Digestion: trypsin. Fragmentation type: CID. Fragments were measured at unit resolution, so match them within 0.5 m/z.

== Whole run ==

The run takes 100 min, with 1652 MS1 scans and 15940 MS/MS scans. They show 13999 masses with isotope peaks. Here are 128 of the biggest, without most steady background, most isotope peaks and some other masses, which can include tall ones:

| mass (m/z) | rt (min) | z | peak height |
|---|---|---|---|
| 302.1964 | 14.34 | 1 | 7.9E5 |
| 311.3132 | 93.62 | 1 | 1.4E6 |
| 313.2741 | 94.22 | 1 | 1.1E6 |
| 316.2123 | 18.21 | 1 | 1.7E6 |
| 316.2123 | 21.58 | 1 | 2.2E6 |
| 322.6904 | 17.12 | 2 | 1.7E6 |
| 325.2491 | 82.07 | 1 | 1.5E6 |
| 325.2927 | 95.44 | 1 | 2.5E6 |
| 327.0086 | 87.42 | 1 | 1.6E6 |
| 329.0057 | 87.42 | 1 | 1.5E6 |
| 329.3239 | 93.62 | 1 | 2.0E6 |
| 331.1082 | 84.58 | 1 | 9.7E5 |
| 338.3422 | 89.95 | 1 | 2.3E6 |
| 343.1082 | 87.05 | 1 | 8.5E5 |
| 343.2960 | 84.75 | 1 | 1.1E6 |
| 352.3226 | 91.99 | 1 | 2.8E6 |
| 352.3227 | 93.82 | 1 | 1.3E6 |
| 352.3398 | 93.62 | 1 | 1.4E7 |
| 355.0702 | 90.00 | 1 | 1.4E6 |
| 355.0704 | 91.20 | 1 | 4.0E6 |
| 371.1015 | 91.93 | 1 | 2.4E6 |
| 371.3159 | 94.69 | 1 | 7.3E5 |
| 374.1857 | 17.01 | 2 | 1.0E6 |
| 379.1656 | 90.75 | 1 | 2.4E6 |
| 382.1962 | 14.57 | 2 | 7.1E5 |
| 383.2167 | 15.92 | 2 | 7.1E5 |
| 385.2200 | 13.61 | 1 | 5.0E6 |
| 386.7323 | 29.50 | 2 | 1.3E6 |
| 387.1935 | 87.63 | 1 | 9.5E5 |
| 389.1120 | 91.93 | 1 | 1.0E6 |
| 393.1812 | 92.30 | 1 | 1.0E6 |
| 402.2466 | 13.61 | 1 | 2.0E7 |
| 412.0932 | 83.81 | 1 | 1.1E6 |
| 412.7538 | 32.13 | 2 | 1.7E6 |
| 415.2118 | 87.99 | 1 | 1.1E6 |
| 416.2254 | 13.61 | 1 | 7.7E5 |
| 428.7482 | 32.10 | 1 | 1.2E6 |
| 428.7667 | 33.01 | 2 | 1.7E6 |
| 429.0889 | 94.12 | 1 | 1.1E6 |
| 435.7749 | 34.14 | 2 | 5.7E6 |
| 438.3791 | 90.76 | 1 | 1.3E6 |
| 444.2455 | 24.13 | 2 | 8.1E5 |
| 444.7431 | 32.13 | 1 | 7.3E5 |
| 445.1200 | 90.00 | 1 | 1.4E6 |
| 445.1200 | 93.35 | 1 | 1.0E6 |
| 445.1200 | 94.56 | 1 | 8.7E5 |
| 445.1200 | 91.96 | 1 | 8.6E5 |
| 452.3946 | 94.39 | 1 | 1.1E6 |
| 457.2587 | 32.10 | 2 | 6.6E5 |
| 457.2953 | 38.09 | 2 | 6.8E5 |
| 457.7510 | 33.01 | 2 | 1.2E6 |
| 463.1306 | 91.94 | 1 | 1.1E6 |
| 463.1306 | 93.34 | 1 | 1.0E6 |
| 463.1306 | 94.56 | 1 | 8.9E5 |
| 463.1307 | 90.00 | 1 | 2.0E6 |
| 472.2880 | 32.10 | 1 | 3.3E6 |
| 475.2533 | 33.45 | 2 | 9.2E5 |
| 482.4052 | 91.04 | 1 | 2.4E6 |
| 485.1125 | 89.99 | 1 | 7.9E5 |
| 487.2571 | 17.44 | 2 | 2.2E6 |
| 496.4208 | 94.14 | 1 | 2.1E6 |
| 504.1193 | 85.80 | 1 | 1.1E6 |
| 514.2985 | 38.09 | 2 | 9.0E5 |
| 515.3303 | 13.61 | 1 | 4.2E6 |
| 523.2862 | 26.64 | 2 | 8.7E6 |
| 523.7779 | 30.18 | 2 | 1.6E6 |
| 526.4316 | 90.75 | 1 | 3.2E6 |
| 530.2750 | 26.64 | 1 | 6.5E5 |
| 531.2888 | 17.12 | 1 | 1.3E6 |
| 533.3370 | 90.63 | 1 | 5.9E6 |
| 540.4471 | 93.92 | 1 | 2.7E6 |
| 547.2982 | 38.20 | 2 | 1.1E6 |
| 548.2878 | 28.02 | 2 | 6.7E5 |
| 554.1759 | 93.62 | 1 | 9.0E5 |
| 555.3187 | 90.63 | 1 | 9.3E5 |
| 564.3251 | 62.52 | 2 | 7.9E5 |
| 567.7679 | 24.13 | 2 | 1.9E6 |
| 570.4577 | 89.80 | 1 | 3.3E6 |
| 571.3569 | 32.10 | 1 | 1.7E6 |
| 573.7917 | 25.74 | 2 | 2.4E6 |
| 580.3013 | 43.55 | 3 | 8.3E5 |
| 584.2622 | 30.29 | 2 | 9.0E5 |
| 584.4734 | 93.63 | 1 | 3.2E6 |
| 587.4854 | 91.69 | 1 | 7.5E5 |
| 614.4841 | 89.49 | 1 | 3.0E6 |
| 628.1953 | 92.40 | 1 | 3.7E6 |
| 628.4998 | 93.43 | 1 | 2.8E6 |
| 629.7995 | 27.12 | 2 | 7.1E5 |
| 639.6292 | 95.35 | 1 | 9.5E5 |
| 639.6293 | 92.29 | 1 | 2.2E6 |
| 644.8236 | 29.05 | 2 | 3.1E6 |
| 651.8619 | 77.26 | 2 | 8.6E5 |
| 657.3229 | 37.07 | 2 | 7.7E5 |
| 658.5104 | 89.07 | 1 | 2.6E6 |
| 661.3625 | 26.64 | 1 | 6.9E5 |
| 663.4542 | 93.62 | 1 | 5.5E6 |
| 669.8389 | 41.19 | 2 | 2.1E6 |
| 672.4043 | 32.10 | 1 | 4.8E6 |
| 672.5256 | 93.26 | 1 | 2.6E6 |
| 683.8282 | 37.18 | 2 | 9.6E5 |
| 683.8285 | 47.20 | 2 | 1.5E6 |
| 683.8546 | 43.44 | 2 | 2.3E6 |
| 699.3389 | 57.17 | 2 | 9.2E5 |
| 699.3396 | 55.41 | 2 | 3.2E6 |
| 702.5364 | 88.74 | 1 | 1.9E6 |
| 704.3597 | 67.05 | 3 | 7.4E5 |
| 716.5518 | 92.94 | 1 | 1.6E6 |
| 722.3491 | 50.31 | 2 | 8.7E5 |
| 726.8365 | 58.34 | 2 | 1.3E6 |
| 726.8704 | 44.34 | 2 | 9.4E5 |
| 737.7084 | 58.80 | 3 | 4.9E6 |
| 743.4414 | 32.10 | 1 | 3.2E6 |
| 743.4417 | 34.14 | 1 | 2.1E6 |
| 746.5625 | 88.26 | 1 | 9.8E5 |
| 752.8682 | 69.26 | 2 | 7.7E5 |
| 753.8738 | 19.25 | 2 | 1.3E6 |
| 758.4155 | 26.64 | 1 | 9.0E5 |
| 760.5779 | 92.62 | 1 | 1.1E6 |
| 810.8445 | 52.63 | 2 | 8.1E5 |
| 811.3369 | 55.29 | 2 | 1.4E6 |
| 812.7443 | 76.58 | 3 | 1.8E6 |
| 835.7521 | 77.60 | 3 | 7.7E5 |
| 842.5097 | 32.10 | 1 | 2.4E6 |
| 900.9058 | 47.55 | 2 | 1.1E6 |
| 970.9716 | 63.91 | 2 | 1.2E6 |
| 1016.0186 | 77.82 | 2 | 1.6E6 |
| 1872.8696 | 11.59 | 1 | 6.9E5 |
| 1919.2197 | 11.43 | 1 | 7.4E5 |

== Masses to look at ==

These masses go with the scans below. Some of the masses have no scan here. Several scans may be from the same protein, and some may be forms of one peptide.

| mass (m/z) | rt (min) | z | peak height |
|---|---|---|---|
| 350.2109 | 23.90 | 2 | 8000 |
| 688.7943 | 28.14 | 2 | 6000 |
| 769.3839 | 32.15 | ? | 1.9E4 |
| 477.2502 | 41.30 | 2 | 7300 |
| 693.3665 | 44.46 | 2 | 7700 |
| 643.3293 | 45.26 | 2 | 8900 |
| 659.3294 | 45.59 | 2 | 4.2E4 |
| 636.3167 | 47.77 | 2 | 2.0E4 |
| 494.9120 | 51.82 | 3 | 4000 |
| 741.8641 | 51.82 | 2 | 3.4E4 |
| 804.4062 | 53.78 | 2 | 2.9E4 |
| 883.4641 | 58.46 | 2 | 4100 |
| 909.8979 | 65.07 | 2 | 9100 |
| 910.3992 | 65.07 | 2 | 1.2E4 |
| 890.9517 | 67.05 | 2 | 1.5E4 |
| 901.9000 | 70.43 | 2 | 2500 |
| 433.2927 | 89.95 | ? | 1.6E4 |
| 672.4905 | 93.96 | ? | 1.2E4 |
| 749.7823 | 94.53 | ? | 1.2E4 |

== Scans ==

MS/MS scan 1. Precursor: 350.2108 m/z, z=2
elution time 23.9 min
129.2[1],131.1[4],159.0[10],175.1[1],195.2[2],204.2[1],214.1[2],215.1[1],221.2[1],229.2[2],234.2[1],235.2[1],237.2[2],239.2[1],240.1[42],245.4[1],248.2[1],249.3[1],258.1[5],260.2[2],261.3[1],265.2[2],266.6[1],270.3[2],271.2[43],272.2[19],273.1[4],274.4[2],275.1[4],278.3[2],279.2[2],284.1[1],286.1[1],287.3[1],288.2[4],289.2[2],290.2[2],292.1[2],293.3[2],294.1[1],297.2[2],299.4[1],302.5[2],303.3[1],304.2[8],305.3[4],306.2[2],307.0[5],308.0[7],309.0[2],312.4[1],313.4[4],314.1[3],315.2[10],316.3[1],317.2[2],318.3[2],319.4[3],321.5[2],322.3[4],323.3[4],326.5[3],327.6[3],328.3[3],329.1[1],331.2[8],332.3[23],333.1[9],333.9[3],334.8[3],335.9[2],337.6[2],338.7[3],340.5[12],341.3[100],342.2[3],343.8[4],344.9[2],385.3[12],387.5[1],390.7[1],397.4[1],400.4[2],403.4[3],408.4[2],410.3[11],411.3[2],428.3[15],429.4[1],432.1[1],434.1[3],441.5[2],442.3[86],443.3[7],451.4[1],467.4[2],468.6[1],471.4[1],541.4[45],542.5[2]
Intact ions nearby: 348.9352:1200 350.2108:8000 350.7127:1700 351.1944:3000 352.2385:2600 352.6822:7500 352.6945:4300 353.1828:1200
Annotated peaks:
* 272.2 = y2
* 385.3 = y3
* 442.3 = y4
* 541.4 = y5
* 271.2 = y5++
* 159.0 = b2
* 258.1 = b3
* 315.2 = b4
* 428.3 = b5
* 240.1 = b3-H2O
* 297.2 = b4-H2O
* 410.3 = b5-H2O
* 131.1 = a2
* 341.3 = precursor-H2O++
* 411.3 = b5-H2O isotope
* 429.4 = b5 isotope
* 443.3 = y4 isotope
* 542.5 = y5 isotope
Best hit: GTVGIPR
Estimated probability: 99%

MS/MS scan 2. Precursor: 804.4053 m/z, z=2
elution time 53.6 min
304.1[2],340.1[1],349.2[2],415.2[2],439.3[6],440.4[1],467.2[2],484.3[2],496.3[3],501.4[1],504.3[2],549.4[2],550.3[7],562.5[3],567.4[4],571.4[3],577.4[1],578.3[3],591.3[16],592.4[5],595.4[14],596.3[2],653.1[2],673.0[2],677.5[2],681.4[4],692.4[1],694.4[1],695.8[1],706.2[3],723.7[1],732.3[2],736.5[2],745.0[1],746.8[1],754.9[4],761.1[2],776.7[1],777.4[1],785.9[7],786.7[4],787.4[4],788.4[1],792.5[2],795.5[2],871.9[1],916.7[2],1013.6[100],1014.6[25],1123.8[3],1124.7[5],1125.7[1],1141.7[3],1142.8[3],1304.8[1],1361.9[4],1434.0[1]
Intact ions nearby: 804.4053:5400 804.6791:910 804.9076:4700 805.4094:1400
Annotated peaks:
* 504.3 = y4
* 591.3 = y5
* 1013.6 = y9
* 1141.7 = y10
* 571.4 = y10++
* 653.1 = y11++
* 1361.9 = y12
* 681.4 = y12++
* 754.9 = y13++
* 304.1 = b3
* 467.2 = b4
* 595.4 = b5
* 1123.8 = y10-H2O
* 1124.7 = y10-NH3
* 562.5 = y10-H2O++
* 578.3 = b5-NH3
* 787.4 = b7-H2O
* 439.3 = a4
* 567.4 = a5
* 592.4 = y5 isotope
* 596.3 = b5 isotope
* 1014.6 = y9 isotope
* 1125.7 = y10-NH3 isotope
Best hit: VFGYQPLPDSEVTR
Estimated probability: 99%

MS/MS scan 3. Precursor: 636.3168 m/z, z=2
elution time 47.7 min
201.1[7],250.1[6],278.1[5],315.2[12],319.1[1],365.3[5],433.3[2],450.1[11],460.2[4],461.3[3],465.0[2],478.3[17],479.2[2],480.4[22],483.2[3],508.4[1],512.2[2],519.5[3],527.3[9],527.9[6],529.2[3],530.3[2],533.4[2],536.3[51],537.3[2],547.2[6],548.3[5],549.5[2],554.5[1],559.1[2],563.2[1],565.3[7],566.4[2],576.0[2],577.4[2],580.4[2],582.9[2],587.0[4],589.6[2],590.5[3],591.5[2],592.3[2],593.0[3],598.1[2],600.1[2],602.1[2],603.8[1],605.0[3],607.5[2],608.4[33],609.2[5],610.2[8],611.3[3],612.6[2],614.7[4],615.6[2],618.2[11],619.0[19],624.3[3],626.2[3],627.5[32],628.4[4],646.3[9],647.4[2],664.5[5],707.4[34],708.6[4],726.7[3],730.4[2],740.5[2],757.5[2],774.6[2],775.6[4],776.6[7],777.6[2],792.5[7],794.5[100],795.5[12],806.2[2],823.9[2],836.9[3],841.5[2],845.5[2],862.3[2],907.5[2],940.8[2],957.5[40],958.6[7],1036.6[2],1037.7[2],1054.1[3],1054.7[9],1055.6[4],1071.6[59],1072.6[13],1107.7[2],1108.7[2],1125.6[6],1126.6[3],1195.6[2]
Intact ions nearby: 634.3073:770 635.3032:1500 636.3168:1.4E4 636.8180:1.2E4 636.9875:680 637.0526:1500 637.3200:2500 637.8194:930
Annotated peaks:
* 365.3 = y3
* 480.4 = y4
* 608.4 = y5
* 707.4 = y6
* 794.5 = y7
* 957.5 = y8
* 1071.6 = y9
* 536.3 = y9++
* 315.2 = b3
* 478.3 = b4
* 565.3 = b5
* 664.5 = b6
* 792.5 = b7
* 907.5 = b8
* 1125.6 = b10
* 527.3 = y9-H2O++
* 460.2 = b4-H2O
* 547.2 = b5-H2O
* 646.3 = b6-H2O
* 1036.6 = b9-H2O
* 450.1 = a4
* 627.5 = precursor-H2O++
* 479.2 = b4 isotope
* 566.4 = b5 isotope
* 609.2 = y5 isotope
* 708.6 = y6 isotope
* 795.5 = y7 isotope
* 958.6 = y8 isotope
* 1072.6 = y9 isotope
* 1126.6 = b10 isotope
Best hit: SLNYSVQDFAK
Estimated probability: 99%

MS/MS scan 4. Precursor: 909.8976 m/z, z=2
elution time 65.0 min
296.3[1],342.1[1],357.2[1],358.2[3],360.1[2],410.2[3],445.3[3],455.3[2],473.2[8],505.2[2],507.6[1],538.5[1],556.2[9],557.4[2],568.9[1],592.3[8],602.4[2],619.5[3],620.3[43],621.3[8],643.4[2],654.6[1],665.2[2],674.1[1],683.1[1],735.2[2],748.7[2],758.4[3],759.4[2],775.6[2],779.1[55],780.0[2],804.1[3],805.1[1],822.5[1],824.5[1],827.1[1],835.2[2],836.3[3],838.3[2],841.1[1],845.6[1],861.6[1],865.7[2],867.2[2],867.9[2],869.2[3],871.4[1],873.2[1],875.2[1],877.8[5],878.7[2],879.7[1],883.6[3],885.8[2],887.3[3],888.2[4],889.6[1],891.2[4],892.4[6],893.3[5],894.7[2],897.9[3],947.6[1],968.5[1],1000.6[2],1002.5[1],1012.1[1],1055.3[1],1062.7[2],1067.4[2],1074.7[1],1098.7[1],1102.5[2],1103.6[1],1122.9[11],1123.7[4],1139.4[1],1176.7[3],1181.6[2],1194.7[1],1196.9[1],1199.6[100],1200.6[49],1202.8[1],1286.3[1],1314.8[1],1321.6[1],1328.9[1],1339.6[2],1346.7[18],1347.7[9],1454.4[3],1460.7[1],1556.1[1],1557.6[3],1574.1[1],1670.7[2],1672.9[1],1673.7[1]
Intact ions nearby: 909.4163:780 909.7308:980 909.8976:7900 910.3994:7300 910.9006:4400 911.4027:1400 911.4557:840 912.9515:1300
Annotated peaks:
* 758.4 = y6
* 887.3 = y7
* 1102.5 = y9
* 1199.6 = y10
* 1346.7 = y11
* 779.1 = y13++
* 473.2 = b4
* 620.3 = b5
* 1176.7 = b10
* 455.3 = b4-H2O
* 445.3 = a4
* 592.3 = a5
* 621.3 = b5 isotope
* 759.4 = y6 isotope
* 1103.6 = y9 isotope
* 1200.6 = y10 isotope
* 1347.7 = y11 isotope
Best hit: M(ox)DPLFPSQEDYDAFK
Estimated probability: 99%

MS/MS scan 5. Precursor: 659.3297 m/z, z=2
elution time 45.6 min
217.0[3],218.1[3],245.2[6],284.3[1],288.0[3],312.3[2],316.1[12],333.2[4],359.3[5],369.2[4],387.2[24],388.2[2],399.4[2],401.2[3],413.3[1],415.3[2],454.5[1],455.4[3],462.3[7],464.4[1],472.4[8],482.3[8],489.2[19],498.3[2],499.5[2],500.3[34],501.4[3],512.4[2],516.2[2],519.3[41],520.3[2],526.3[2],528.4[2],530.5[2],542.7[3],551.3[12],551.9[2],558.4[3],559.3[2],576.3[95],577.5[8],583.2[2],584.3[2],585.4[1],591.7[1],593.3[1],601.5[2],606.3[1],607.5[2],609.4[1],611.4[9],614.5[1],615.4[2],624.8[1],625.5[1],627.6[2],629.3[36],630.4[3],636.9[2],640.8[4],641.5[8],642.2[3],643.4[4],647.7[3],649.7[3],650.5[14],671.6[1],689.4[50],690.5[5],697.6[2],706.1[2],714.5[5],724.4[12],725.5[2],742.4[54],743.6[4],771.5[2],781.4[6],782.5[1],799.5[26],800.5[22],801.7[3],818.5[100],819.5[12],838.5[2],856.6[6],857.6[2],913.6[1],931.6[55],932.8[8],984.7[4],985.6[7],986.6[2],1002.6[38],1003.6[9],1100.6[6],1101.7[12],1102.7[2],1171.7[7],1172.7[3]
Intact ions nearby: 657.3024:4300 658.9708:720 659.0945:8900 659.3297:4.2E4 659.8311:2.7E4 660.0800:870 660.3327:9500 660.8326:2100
Annotated peaks:
* 333.2 = y3
* 462.3 = y4
* 519.3 = y5
* 576.3 = y6
* 689.4 = y7
* 818.5 = y8
* 931.6 = y9
* 1002.6 = y10
* 1101.7 = y11
* 551.3 = y11++
* 217.0 = b2
* 316.1 = b3
* 387.2 = b4
* 500.3 = b5
* 629.3 = b6
* 742.4 = b7
* 799.5 = b8
* 856.6 = b9
* 1100.6 = b11
* 1171.7 = b12
* 558.4 = y6-H2O
* 369.2 = b4-H2O
* 482.3 = b5-H2O
* 611.4 = b6-H2O
* 724.4 = b7-H2O
* 781.4 = b8-H2O
* 359.3 = a4
* 472.4 = a5
* 714.5 = a7
* 771.5 = a8
* 650.5 = precursor-H2O++
* 388.2 = b4 isotope
* 501.4 = b5 isotope
* 520.3 = y5 isotope
* 577.5 = y6 isotope
* 630.4 = b6 isotope
* 690.5 = y7 isotope
* 725.5 = b7-H2O isotope
* 743.6 = b7 isotope
* 782.5 = b8-H2O isotope
* 819.5 = y8 isotope
* 857.6 = b9 isotope
* 932.8 = y9 isotope
* 1003.6 = y10 isotope
* 1102.7 = y11 isotope
* 1172.7 = b12 isotope
Best hit: TDVAIELGGEDAK
Estimated probability: 99%

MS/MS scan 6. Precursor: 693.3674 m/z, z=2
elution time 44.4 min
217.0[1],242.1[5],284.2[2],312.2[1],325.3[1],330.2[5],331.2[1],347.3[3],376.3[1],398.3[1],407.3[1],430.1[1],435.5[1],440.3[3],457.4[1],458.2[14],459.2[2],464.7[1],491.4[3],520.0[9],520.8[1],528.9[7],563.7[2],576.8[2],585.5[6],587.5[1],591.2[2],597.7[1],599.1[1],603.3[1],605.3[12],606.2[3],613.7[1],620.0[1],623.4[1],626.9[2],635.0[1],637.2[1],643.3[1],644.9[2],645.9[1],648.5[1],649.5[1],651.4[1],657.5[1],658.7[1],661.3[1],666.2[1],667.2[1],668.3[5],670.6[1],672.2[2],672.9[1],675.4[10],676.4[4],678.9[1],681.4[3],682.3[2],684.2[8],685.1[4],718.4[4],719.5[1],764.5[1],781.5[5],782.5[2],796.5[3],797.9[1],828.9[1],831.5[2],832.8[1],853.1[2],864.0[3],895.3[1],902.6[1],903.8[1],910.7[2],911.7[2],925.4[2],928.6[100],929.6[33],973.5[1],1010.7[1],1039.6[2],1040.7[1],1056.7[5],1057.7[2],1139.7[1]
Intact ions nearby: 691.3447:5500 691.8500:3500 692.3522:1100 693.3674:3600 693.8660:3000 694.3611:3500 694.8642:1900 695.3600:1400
Annotated peaks:
* 491.4 = y5
* 605.3 = y6
* 718.4 = y7
* 928.6 = y9
* 1056.7 = y10
* 528.9 = y10++
* 585.5 = y11++
* 330.2 = b3
* 458.2 = b4
* 668.3 = b6
* 781.5 = b7
* 520.0 = y10-H2O++
* 440.3 = b4-H2O
* 684.2 = precursor-H2O++
* 459.2 = b4 isotope
* 606.2 = y6 isotope
* 719.5 = y7 isotope
* 782.5 = b7 isotope
* 929.6 = y9 isotope
* 1057.7 = y10 isotope
Best hit: TDIQPLINDGATK
Estimated probability: 99%

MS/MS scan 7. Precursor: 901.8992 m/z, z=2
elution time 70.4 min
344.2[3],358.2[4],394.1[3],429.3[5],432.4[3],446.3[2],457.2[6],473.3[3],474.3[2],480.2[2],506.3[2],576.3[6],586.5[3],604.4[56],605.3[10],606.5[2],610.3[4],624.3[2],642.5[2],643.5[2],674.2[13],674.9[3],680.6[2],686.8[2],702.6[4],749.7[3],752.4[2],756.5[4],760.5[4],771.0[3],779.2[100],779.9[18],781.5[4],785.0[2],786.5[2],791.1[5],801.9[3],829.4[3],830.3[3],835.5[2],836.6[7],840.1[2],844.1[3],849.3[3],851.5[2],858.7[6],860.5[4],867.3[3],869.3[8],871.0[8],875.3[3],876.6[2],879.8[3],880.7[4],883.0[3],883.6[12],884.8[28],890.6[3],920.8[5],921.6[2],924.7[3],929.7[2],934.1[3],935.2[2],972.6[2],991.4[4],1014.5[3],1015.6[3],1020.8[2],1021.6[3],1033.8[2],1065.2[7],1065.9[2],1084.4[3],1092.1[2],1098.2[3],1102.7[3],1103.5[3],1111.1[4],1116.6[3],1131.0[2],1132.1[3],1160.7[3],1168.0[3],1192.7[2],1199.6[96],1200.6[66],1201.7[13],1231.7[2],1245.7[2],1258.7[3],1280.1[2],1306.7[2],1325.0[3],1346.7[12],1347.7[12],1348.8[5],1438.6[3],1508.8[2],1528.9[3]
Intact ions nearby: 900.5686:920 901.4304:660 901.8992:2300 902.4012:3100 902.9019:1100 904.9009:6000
Relative to scan 4, this peptide measures about 16.00 Da lighter. Shared peaks include that scan's y10, y11 and y13++. Moved by the same mass: scan 4's b4 to 457.2, b5 to 604.4, b10 to 1160.7.
Annotated peaks:
* 480.2 = y4
* 643.5 = y5
* 1015.6 = y8
* 1199.6 = y10
* 1346.7 = y11
* 674.2 = y11++
* 779.2 = y13++
* 344.2 = b3
* 457.2 = b4
* 604.4 = b5
* 1160.7 = b10
* 1438.6 = b12
* 1084.4 = y9-H2O
* 586.5 = b5-H2O
* 1306.7 = b11-NH3
* 429.3 = a4
* 576.3 = a5
* 605.3 = b5 isotope
* 1200.6 = y10 isotope
* 1347.7 = y11 isotope
Best hit: MDPLFPSQEDYDAFK
Estimated probability: 99%

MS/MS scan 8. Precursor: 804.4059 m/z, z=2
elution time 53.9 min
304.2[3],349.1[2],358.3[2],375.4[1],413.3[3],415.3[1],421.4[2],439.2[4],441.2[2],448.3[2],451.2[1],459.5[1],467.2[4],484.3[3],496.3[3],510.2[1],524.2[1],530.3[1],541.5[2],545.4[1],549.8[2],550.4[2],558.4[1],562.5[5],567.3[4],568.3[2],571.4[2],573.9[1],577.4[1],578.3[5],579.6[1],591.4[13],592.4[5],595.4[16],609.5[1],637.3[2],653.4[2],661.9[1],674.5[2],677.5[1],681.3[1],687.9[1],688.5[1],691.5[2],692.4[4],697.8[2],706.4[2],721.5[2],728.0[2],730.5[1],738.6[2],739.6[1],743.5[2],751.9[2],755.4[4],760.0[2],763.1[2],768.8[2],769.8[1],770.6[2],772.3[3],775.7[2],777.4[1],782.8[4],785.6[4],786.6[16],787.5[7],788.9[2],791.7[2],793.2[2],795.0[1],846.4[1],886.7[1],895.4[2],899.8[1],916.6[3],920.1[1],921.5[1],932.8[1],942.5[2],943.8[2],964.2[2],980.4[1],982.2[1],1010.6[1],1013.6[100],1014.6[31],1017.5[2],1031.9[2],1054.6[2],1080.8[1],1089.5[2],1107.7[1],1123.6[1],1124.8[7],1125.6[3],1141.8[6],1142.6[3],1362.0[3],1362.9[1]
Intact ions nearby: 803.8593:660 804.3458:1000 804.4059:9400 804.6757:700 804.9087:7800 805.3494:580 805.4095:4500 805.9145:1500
Same precursor as scan 2 and at about the same time. Shared peaks include that scan's b3, b4, b5, y5, y9 and y10++.
Annotated peaks:
* 591.4 = y5
* 706.4 = y6
* 916.6 = y8
* 1013.6 = y9
* 571.4 = y10++
* 304.2 = b3
* 467.2 = b4
* 595.4 = b5
* 692.4 = b6
* 786.6 = y7-NH3
* 578.3 = b5-NH3
* 439.2 = a4
* 567.3 = a5
* 592.4 = y5 isotope
* 1014.6 = y9 isotope
Best hit: VFGYQPLPDSEVTR
Estimated probability: 99%

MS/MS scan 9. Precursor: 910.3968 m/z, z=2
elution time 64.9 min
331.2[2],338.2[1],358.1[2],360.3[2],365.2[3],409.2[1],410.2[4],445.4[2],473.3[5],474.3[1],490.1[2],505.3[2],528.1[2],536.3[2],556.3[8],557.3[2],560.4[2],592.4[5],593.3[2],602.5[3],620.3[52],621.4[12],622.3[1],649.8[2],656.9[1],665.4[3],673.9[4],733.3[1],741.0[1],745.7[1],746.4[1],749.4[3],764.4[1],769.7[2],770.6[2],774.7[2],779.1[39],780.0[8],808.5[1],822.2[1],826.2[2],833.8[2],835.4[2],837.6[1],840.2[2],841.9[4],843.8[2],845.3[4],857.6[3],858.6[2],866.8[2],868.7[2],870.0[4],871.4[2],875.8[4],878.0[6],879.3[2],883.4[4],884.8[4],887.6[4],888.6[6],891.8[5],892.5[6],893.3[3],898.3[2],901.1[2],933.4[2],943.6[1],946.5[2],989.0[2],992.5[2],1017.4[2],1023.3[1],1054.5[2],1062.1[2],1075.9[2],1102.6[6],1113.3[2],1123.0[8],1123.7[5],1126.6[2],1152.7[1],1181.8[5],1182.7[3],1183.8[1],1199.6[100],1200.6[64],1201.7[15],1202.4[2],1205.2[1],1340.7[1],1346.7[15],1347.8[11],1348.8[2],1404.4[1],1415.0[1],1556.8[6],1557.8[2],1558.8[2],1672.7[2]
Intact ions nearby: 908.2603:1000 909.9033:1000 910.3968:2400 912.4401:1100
Annotated peaks:
* 887.6 = y7
* 1102.6 = y9
* 1199.6 = y10
* 1346.7 = y11
* 673.9 = y11++
* 1556.8 = y13
* 779.1 = y13++
* 360.3 = b3
* 473.3 = b4
* 620.3 = b5
* 602.5 = b5-H2O
* 592.4 = a5
* 474.3 = b4 isotope
* 621.4 = b5 isotope
* 1200.6 = y10 isotope
* 1347.8 = y11 isotope
* 1557.8 = y13 isotope
Best hit: M(ox)DPLFPSQEDYDAFK via the M+1 peak
Estimated probability: 99%

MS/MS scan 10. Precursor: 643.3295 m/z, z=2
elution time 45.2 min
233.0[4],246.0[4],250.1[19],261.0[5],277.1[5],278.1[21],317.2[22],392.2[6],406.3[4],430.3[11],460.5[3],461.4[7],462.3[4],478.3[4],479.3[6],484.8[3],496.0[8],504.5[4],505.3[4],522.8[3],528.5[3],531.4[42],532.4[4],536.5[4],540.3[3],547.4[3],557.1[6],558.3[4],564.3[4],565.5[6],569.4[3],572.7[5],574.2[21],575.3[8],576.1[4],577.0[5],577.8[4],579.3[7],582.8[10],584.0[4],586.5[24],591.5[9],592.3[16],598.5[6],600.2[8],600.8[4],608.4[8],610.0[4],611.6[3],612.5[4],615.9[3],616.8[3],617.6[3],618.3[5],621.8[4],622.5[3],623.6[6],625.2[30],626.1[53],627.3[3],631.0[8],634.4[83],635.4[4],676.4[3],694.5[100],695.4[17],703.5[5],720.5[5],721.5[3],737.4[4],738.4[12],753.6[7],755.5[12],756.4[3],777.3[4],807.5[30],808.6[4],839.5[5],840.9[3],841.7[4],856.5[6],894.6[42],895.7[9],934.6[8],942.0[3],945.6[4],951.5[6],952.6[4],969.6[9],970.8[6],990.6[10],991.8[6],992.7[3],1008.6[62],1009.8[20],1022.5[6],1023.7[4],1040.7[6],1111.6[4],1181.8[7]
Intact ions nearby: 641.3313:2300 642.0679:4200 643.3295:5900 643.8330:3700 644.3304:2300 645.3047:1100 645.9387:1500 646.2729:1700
Annotated peaks:
* 317.2 = y3
* 430.3 = y4
* 531.4 = y5
* 694.5 = y6
* 807.5 = y7
* 894.6 = y8
* 1008.6 = y9
* 586.5 = y10++
* 278.1 = b2
* 392.2 = b3
* 479.3 = b4
* 592.3 = b5
* 755.5 = b6
* 856.5 = b7
* 969.6 = b8
* 1040.7 = b9
* 1111.6 = b10
* 676.4 = y6-H2O
* 990.6 = y9-H2O
* 496.0 = y9-H2O++
* 574.2 = b5-H2O
* 737.4 = b6-H2O
* 738.4 = b6-NH3
* 839.5 = b7-NH3
* 951.5 = b8-H2O
* 1022.5 = b9-H2O
* 250.1 = a2
* 634.4 = precursor-H2O++
* 532.4 = y5 isotope
* 695.4 = y6 isotope
* 756.4 = b6 isotope
* 808.6 = y7 isotope
* 895.7 = y8 isotope
* 952.6 = b8-H2O isotope
* 991.8 = y9-H2O isotope
* 1009.8 = y9 isotope
Best hit: NYNSLYTIAAR
Estimated probability: 99%

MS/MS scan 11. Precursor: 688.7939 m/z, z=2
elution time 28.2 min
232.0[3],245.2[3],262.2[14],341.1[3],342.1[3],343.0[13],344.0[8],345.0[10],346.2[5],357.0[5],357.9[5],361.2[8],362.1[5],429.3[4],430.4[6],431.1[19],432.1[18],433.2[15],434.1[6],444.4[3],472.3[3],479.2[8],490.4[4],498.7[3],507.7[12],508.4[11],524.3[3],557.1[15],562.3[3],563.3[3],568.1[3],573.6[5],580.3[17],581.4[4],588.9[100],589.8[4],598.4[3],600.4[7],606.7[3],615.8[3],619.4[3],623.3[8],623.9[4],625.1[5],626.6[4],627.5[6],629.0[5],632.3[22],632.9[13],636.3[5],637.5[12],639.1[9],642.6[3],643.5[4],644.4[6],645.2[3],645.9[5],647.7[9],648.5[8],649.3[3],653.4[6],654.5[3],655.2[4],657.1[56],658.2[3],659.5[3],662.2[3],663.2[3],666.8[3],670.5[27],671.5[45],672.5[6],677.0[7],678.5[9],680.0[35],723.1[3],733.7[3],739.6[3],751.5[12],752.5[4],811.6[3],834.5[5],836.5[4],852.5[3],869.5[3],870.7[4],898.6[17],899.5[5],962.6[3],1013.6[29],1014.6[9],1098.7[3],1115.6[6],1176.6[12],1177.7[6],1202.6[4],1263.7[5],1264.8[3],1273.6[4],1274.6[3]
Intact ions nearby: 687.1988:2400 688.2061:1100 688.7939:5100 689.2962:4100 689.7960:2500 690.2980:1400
Annotated peaks:
* 262.2 = y2
* 508.4 = y4
* 637.5 = y5
* 751.5 = y6
* 898.6 = y7
* 1013.6 = y8
* 507.7 = y8++
* 1176.6 = y9
* 588.9 = y9++
* 1263.7 = y10
* 632.3 = y10++
* 869.5 = b7
* 1115.6 = b9
* 1202.6 = b10
* 490.4 = y4-H2O
* 619.4 = y5-H2O
* 852.5 = b7-NH3
* 598.4 = a5
* 680.0 = precursor-H2O++
* 752.5 = y6 isotope
* 899.5 = y7 isotope
* 1014.6 = y8 isotope
* 1177.7 = y9 isotope
* 1264.8 = y10 isotope
Best hit: ISYDM(ox)NEM(ox)VSR
Estimated probability: 99%

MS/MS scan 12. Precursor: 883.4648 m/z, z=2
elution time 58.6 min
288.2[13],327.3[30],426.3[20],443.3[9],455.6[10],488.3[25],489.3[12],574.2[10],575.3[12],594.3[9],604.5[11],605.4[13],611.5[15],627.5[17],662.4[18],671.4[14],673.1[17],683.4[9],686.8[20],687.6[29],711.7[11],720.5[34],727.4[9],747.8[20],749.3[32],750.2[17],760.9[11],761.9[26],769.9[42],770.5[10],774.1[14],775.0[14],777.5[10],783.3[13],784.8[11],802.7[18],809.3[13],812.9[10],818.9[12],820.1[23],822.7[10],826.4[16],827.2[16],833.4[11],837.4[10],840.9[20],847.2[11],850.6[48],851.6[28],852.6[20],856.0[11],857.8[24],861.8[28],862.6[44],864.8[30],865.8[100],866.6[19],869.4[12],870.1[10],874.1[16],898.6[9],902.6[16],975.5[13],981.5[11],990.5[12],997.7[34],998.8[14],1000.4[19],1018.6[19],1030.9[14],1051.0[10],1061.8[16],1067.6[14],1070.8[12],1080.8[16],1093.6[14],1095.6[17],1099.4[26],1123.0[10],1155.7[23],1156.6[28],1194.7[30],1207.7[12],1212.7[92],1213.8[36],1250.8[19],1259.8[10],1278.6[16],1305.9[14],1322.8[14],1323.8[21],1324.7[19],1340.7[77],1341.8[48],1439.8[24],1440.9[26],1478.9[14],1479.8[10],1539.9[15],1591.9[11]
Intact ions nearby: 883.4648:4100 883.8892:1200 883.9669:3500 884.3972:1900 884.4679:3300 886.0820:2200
Annotated peaks:
* 288.2 = y2
* 687.6 = y6
* 850.6 = y7
* 997.7 = y8
* 1155.7 = y10
* 1212.7 = y11
* 1340.7 = y12
* 1439.8 = y13
* 720.5 = y13++
* 769.9 = y14++
* 327.3 = b3
* 426.3 = b4
* 611.5 = b6
* 1478.9 = b14
* 1591.9 = b15
* 1194.7 = y11-H2O
* 1322.8 = y12-H2O
* 594.3 = b6-NH3
* 898.6 = b9-H2O
* 851.6 = y7 isotope
* 998.8 = y8 isotope
* 1213.8 = y11 isotope
* 1341.8 = y12 isotope
* 1440.9 = y13 isotope
* 1479.8 = b14 isotope
Best hit: NIVVQGGTFYNDAVLR
Estimated probability: 99%

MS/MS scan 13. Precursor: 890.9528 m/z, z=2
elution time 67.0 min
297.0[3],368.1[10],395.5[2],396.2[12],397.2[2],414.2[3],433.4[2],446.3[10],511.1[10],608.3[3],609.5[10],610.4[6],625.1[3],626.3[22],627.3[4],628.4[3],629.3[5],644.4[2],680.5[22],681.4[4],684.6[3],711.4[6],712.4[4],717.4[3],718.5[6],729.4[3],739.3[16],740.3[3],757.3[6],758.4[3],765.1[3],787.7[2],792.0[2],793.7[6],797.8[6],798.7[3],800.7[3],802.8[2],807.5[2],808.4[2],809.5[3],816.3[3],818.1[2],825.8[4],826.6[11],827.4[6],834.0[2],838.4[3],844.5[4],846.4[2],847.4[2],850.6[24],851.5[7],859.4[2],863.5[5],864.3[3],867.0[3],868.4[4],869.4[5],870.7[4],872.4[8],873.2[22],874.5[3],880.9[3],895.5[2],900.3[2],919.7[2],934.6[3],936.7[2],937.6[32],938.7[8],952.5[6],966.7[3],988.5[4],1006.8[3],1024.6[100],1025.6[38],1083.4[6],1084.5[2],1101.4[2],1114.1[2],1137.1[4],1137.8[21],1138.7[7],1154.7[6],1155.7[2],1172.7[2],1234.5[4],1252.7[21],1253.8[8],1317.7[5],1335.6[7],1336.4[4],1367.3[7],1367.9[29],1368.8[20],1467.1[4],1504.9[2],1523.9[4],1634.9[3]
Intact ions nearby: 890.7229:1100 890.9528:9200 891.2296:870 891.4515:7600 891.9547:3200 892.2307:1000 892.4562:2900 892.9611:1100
Annotated peaks:
* 446.3 = y4
* 609.5 = y5
* 680.5 = y6
* 793.7 = y7
* 850.6 = y8
* 937.6 = y9
* 1024.6 = y10
* 1137.8 = y11
* 1252.7 = y12
* 1367.9 = y13
* 1523.9 = y15
* 414.2 = b5
* 644.4 = b7
* 757.3 = b8
* 844.5 = b9
* 988.5 = b11
* 1101.4 = b12
* 1172.7 = b13
* 1335.6 = b14
* 297.0 = b4-H2O
* 396.2 = b5-H2O
* 511.1 = b6-H2O
* 626.3 = b7-H2O
* 739.3 = b8-H2O
* 1154.7 = b13-H2O
* 1317.7 = b14-H2O
* 729.4 = a8
* 826.6 = y17++ or b9-H2O
* 397.2 = b5-H2O isotope
* 627.3 = b7-H2O isotope
* 681.4 = y6 isotope
* 740.3 = b8-H2O isotope
* 758.4 = b8 isotope
* 851.5 = y8 isotope
* 938.7 = y9 isotope
* 1025.6 = y10 isotope
* 1138.7 = y11 isotope
* 1155.7 = b13-H2O isotope
* 1253.8 = y12 isotope
* 1336.4 = b14 isotope
* 1368.8 = y13 isotope
Best hit: EGAGVDDISSGLAYSVIK
Estimated probability: 99%

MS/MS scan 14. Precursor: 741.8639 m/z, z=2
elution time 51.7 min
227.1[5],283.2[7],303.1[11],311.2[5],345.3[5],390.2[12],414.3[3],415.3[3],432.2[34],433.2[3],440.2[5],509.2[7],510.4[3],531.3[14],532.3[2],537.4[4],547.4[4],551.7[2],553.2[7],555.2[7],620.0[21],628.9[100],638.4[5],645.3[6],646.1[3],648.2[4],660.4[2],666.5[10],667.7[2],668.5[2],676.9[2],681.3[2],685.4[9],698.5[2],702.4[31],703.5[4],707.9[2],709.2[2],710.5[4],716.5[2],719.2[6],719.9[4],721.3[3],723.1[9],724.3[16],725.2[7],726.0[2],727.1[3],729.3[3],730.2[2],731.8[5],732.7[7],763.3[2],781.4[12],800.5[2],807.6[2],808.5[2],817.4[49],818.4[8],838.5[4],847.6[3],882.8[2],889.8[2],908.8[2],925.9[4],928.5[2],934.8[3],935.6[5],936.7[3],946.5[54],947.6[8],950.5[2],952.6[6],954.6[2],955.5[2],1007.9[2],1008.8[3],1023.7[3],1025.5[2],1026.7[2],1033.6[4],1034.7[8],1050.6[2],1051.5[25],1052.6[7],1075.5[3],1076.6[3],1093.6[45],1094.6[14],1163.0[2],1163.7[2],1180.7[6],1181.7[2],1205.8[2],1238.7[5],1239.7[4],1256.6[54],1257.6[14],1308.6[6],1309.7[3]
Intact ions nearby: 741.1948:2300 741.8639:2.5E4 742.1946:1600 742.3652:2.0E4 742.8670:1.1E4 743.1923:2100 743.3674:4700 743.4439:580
Annotated peaks:
* 303.1 = y2
* 432.2 = y3
* 531.3 = y4
* 645.3 = y5
* 702.4 = y6
* 817.4 = y7
* 946.5 = y8
* 1093.6 = y9
* 1256.6 = y10
* 628.9 = y10++
* 390.2 = b3
* 537.4 = b4
* 666.5 = b5
* 781.4 = b6
* 838.5 = b7
* 952.6 = b8
* 1051.5 = b9
* 1180.7 = b10
* 1308.6 = b11
* 414.3 = y3-H2O
* 800.5 = y7-NH3
* 928.5 = y8-H2O
* 1075.5 = y9-H2O
* 1238.7 = y10-H2O
* 620.0 = y10-H2O++
* 1033.6 = b9-H2O
* 1034.7 = b9-NH3
* 638.4 = a5
* 685.4 = y6-NH3 or y11++
* 433.2 = y3 isotope
* 532.3 = y4 isotope
* 703.5 = y6 isotope
* 818.4 = y7 isotope
* 947.6 = y8 isotope
* 1052.6 = b9 isotope
* 1094.6 = y9 isotope
* 1181.7 = b10 isotope
* 1239.7 = y10-H2O isotope
* 1257.6 = y10 isotope
* 1309.7 = b11 isotope
Best hit: IIYFEDGNVEQR
Estimated probability: 99%

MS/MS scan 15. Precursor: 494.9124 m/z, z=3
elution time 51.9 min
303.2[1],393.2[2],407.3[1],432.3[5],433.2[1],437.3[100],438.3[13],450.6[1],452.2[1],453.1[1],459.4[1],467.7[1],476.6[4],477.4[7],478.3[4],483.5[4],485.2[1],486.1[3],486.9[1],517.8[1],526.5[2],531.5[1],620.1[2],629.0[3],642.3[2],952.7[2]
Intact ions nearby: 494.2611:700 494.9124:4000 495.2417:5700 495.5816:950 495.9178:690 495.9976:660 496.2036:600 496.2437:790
The same neutral mass as scan 14, in a different charge state and at about the same time. The peaks in common include scan 14's b8, y3 and y10++.
Annotated peaks:
* 432.3 = y3
* 629.0 = y10++
* 952.7 = b8
* 437.3 = b11+++
* 433.2 = y3 isotope
Best hit: IIYFEDGNVEQR
Estimated probability: 90%

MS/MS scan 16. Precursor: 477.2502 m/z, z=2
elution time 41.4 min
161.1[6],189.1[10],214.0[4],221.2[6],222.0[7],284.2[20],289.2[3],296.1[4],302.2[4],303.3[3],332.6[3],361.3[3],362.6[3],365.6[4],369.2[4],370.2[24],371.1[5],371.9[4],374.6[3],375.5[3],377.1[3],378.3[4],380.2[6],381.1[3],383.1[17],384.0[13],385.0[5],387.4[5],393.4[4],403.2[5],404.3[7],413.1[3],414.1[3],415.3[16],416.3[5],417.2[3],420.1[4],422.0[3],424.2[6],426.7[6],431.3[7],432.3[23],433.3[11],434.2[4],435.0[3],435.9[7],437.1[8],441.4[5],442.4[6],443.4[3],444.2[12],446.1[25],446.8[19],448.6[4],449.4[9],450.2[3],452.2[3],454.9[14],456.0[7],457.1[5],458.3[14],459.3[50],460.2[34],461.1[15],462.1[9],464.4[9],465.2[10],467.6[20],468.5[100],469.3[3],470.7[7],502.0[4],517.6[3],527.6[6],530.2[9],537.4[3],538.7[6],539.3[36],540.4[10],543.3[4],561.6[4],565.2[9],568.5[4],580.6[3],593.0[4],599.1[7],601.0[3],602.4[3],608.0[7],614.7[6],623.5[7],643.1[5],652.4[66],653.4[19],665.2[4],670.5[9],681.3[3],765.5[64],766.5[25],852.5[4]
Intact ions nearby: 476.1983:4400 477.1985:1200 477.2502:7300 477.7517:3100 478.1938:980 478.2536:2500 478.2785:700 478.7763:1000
Annotated peaks:
* 424.2 = y3
* 539.3 = y4
* 652.4 = y5
* 765.5 = y6
* 852.5 = y7
* 189.1 = b2
* 302.2 = b3
* 415.3 = b4
* 284.2 = b3-H2O
* 161.1 = a2
* 468.5 = precursor-H2O++
* 416.3 = b4 isotope
* 540.4 = y4 isotope
* 653.4 = y5 isotope
* 766.5 = y6 isotope
Best hit: TSLLDNYK
Estimated probability: 65%

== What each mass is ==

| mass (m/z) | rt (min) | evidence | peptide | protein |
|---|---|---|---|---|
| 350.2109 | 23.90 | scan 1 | GTVGIPR | CoA-substrate-specific enzyme activase, putative (A0A1M5YTH3) |
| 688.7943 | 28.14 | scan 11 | ISYDM(ox)NEM(ox)VSR | CoA-substrate-specific enzyme activase, putative (A0A1M5YTH3) |
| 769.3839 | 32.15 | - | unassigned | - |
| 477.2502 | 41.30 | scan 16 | TSLLDNYK (uncertain) | CoA-substrate-specific enzyme activase, putative (A0A1M5YTH3), if the peptide is right |
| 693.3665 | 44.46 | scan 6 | TDIQPLINDGATK | CoA-substrate-specific enzyme activase, putative (A0A1M5YTH3) |
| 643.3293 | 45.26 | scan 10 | NYNSLYTIAAR | CoA-substrate-specific enzyme activase, putative (A0A1M5YTH3) |
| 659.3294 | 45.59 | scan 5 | TDVAIELGGEDAK | CoA-substrate-specific enzyme activase, putative (A0A1M5YTH3) |
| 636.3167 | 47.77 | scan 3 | SLNYSVQDFAK | CoA-substrate-specific enzyme activase, putative (A0A1M5YTH3) |
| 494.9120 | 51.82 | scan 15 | IIYFEDGNVEQR | CoA-substrate-specific enzyme activase, putative (A0A1M5YTH3) |
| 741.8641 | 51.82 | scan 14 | IIYFEDGNVEQR | CoA-substrate-specific enzyme activase, putative (A0A1M5YTH3) |
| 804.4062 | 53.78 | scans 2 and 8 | VFGYQPLPDSEVTR | CoA-substrate-specific enzyme activase, putative (A0A1M5YTH3) |
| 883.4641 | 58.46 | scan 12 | NIVVQGGTFYNDAVLR | CoA-substrate-specific enzyme activase, putative (A0A1M5YTH3) |
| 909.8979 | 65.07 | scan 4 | M(ox)DPLFPSQEDYDAFK | CoA-substrate-specific enzyme activase, putative (A0A1M5YTH3) |
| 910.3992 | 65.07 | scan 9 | M(ox)DPLFPSQEDYDAFK via the M+1 peak | CoA-substrate-specific enzyme activase, putative (A0A1M5YTH3) |
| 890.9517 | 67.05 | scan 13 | EGAGVDDISSGLAYSVIK | CoA-substrate-specific enzyme activase, putative (A0A1M5YTH3) |
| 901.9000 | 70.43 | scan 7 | MDPLFPSQEDYDAFK | CoA-substrate-specific enzyme activase, putative (A0A1M5YTH3) |
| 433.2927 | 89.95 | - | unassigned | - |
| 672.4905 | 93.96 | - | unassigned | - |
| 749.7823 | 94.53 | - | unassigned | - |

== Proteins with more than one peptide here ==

- Scans 1, 2, 3, 4, 5, 6, 7, 8, 9, 10, 11, 12, 13, 14 and 15: 11 peptides of CoA-substrate-specific enzyme activase, putative (SAMN02745229_01675, A0A1M5YTH3, Butyrivibrio fibrisolvens). These scans cover residues 98-122, 155-165, 172-184, 263-273, 287-301, 460-470, 499-516, 534-549 and 659-679 of its 1432 residues. Scan 16 may belong here too.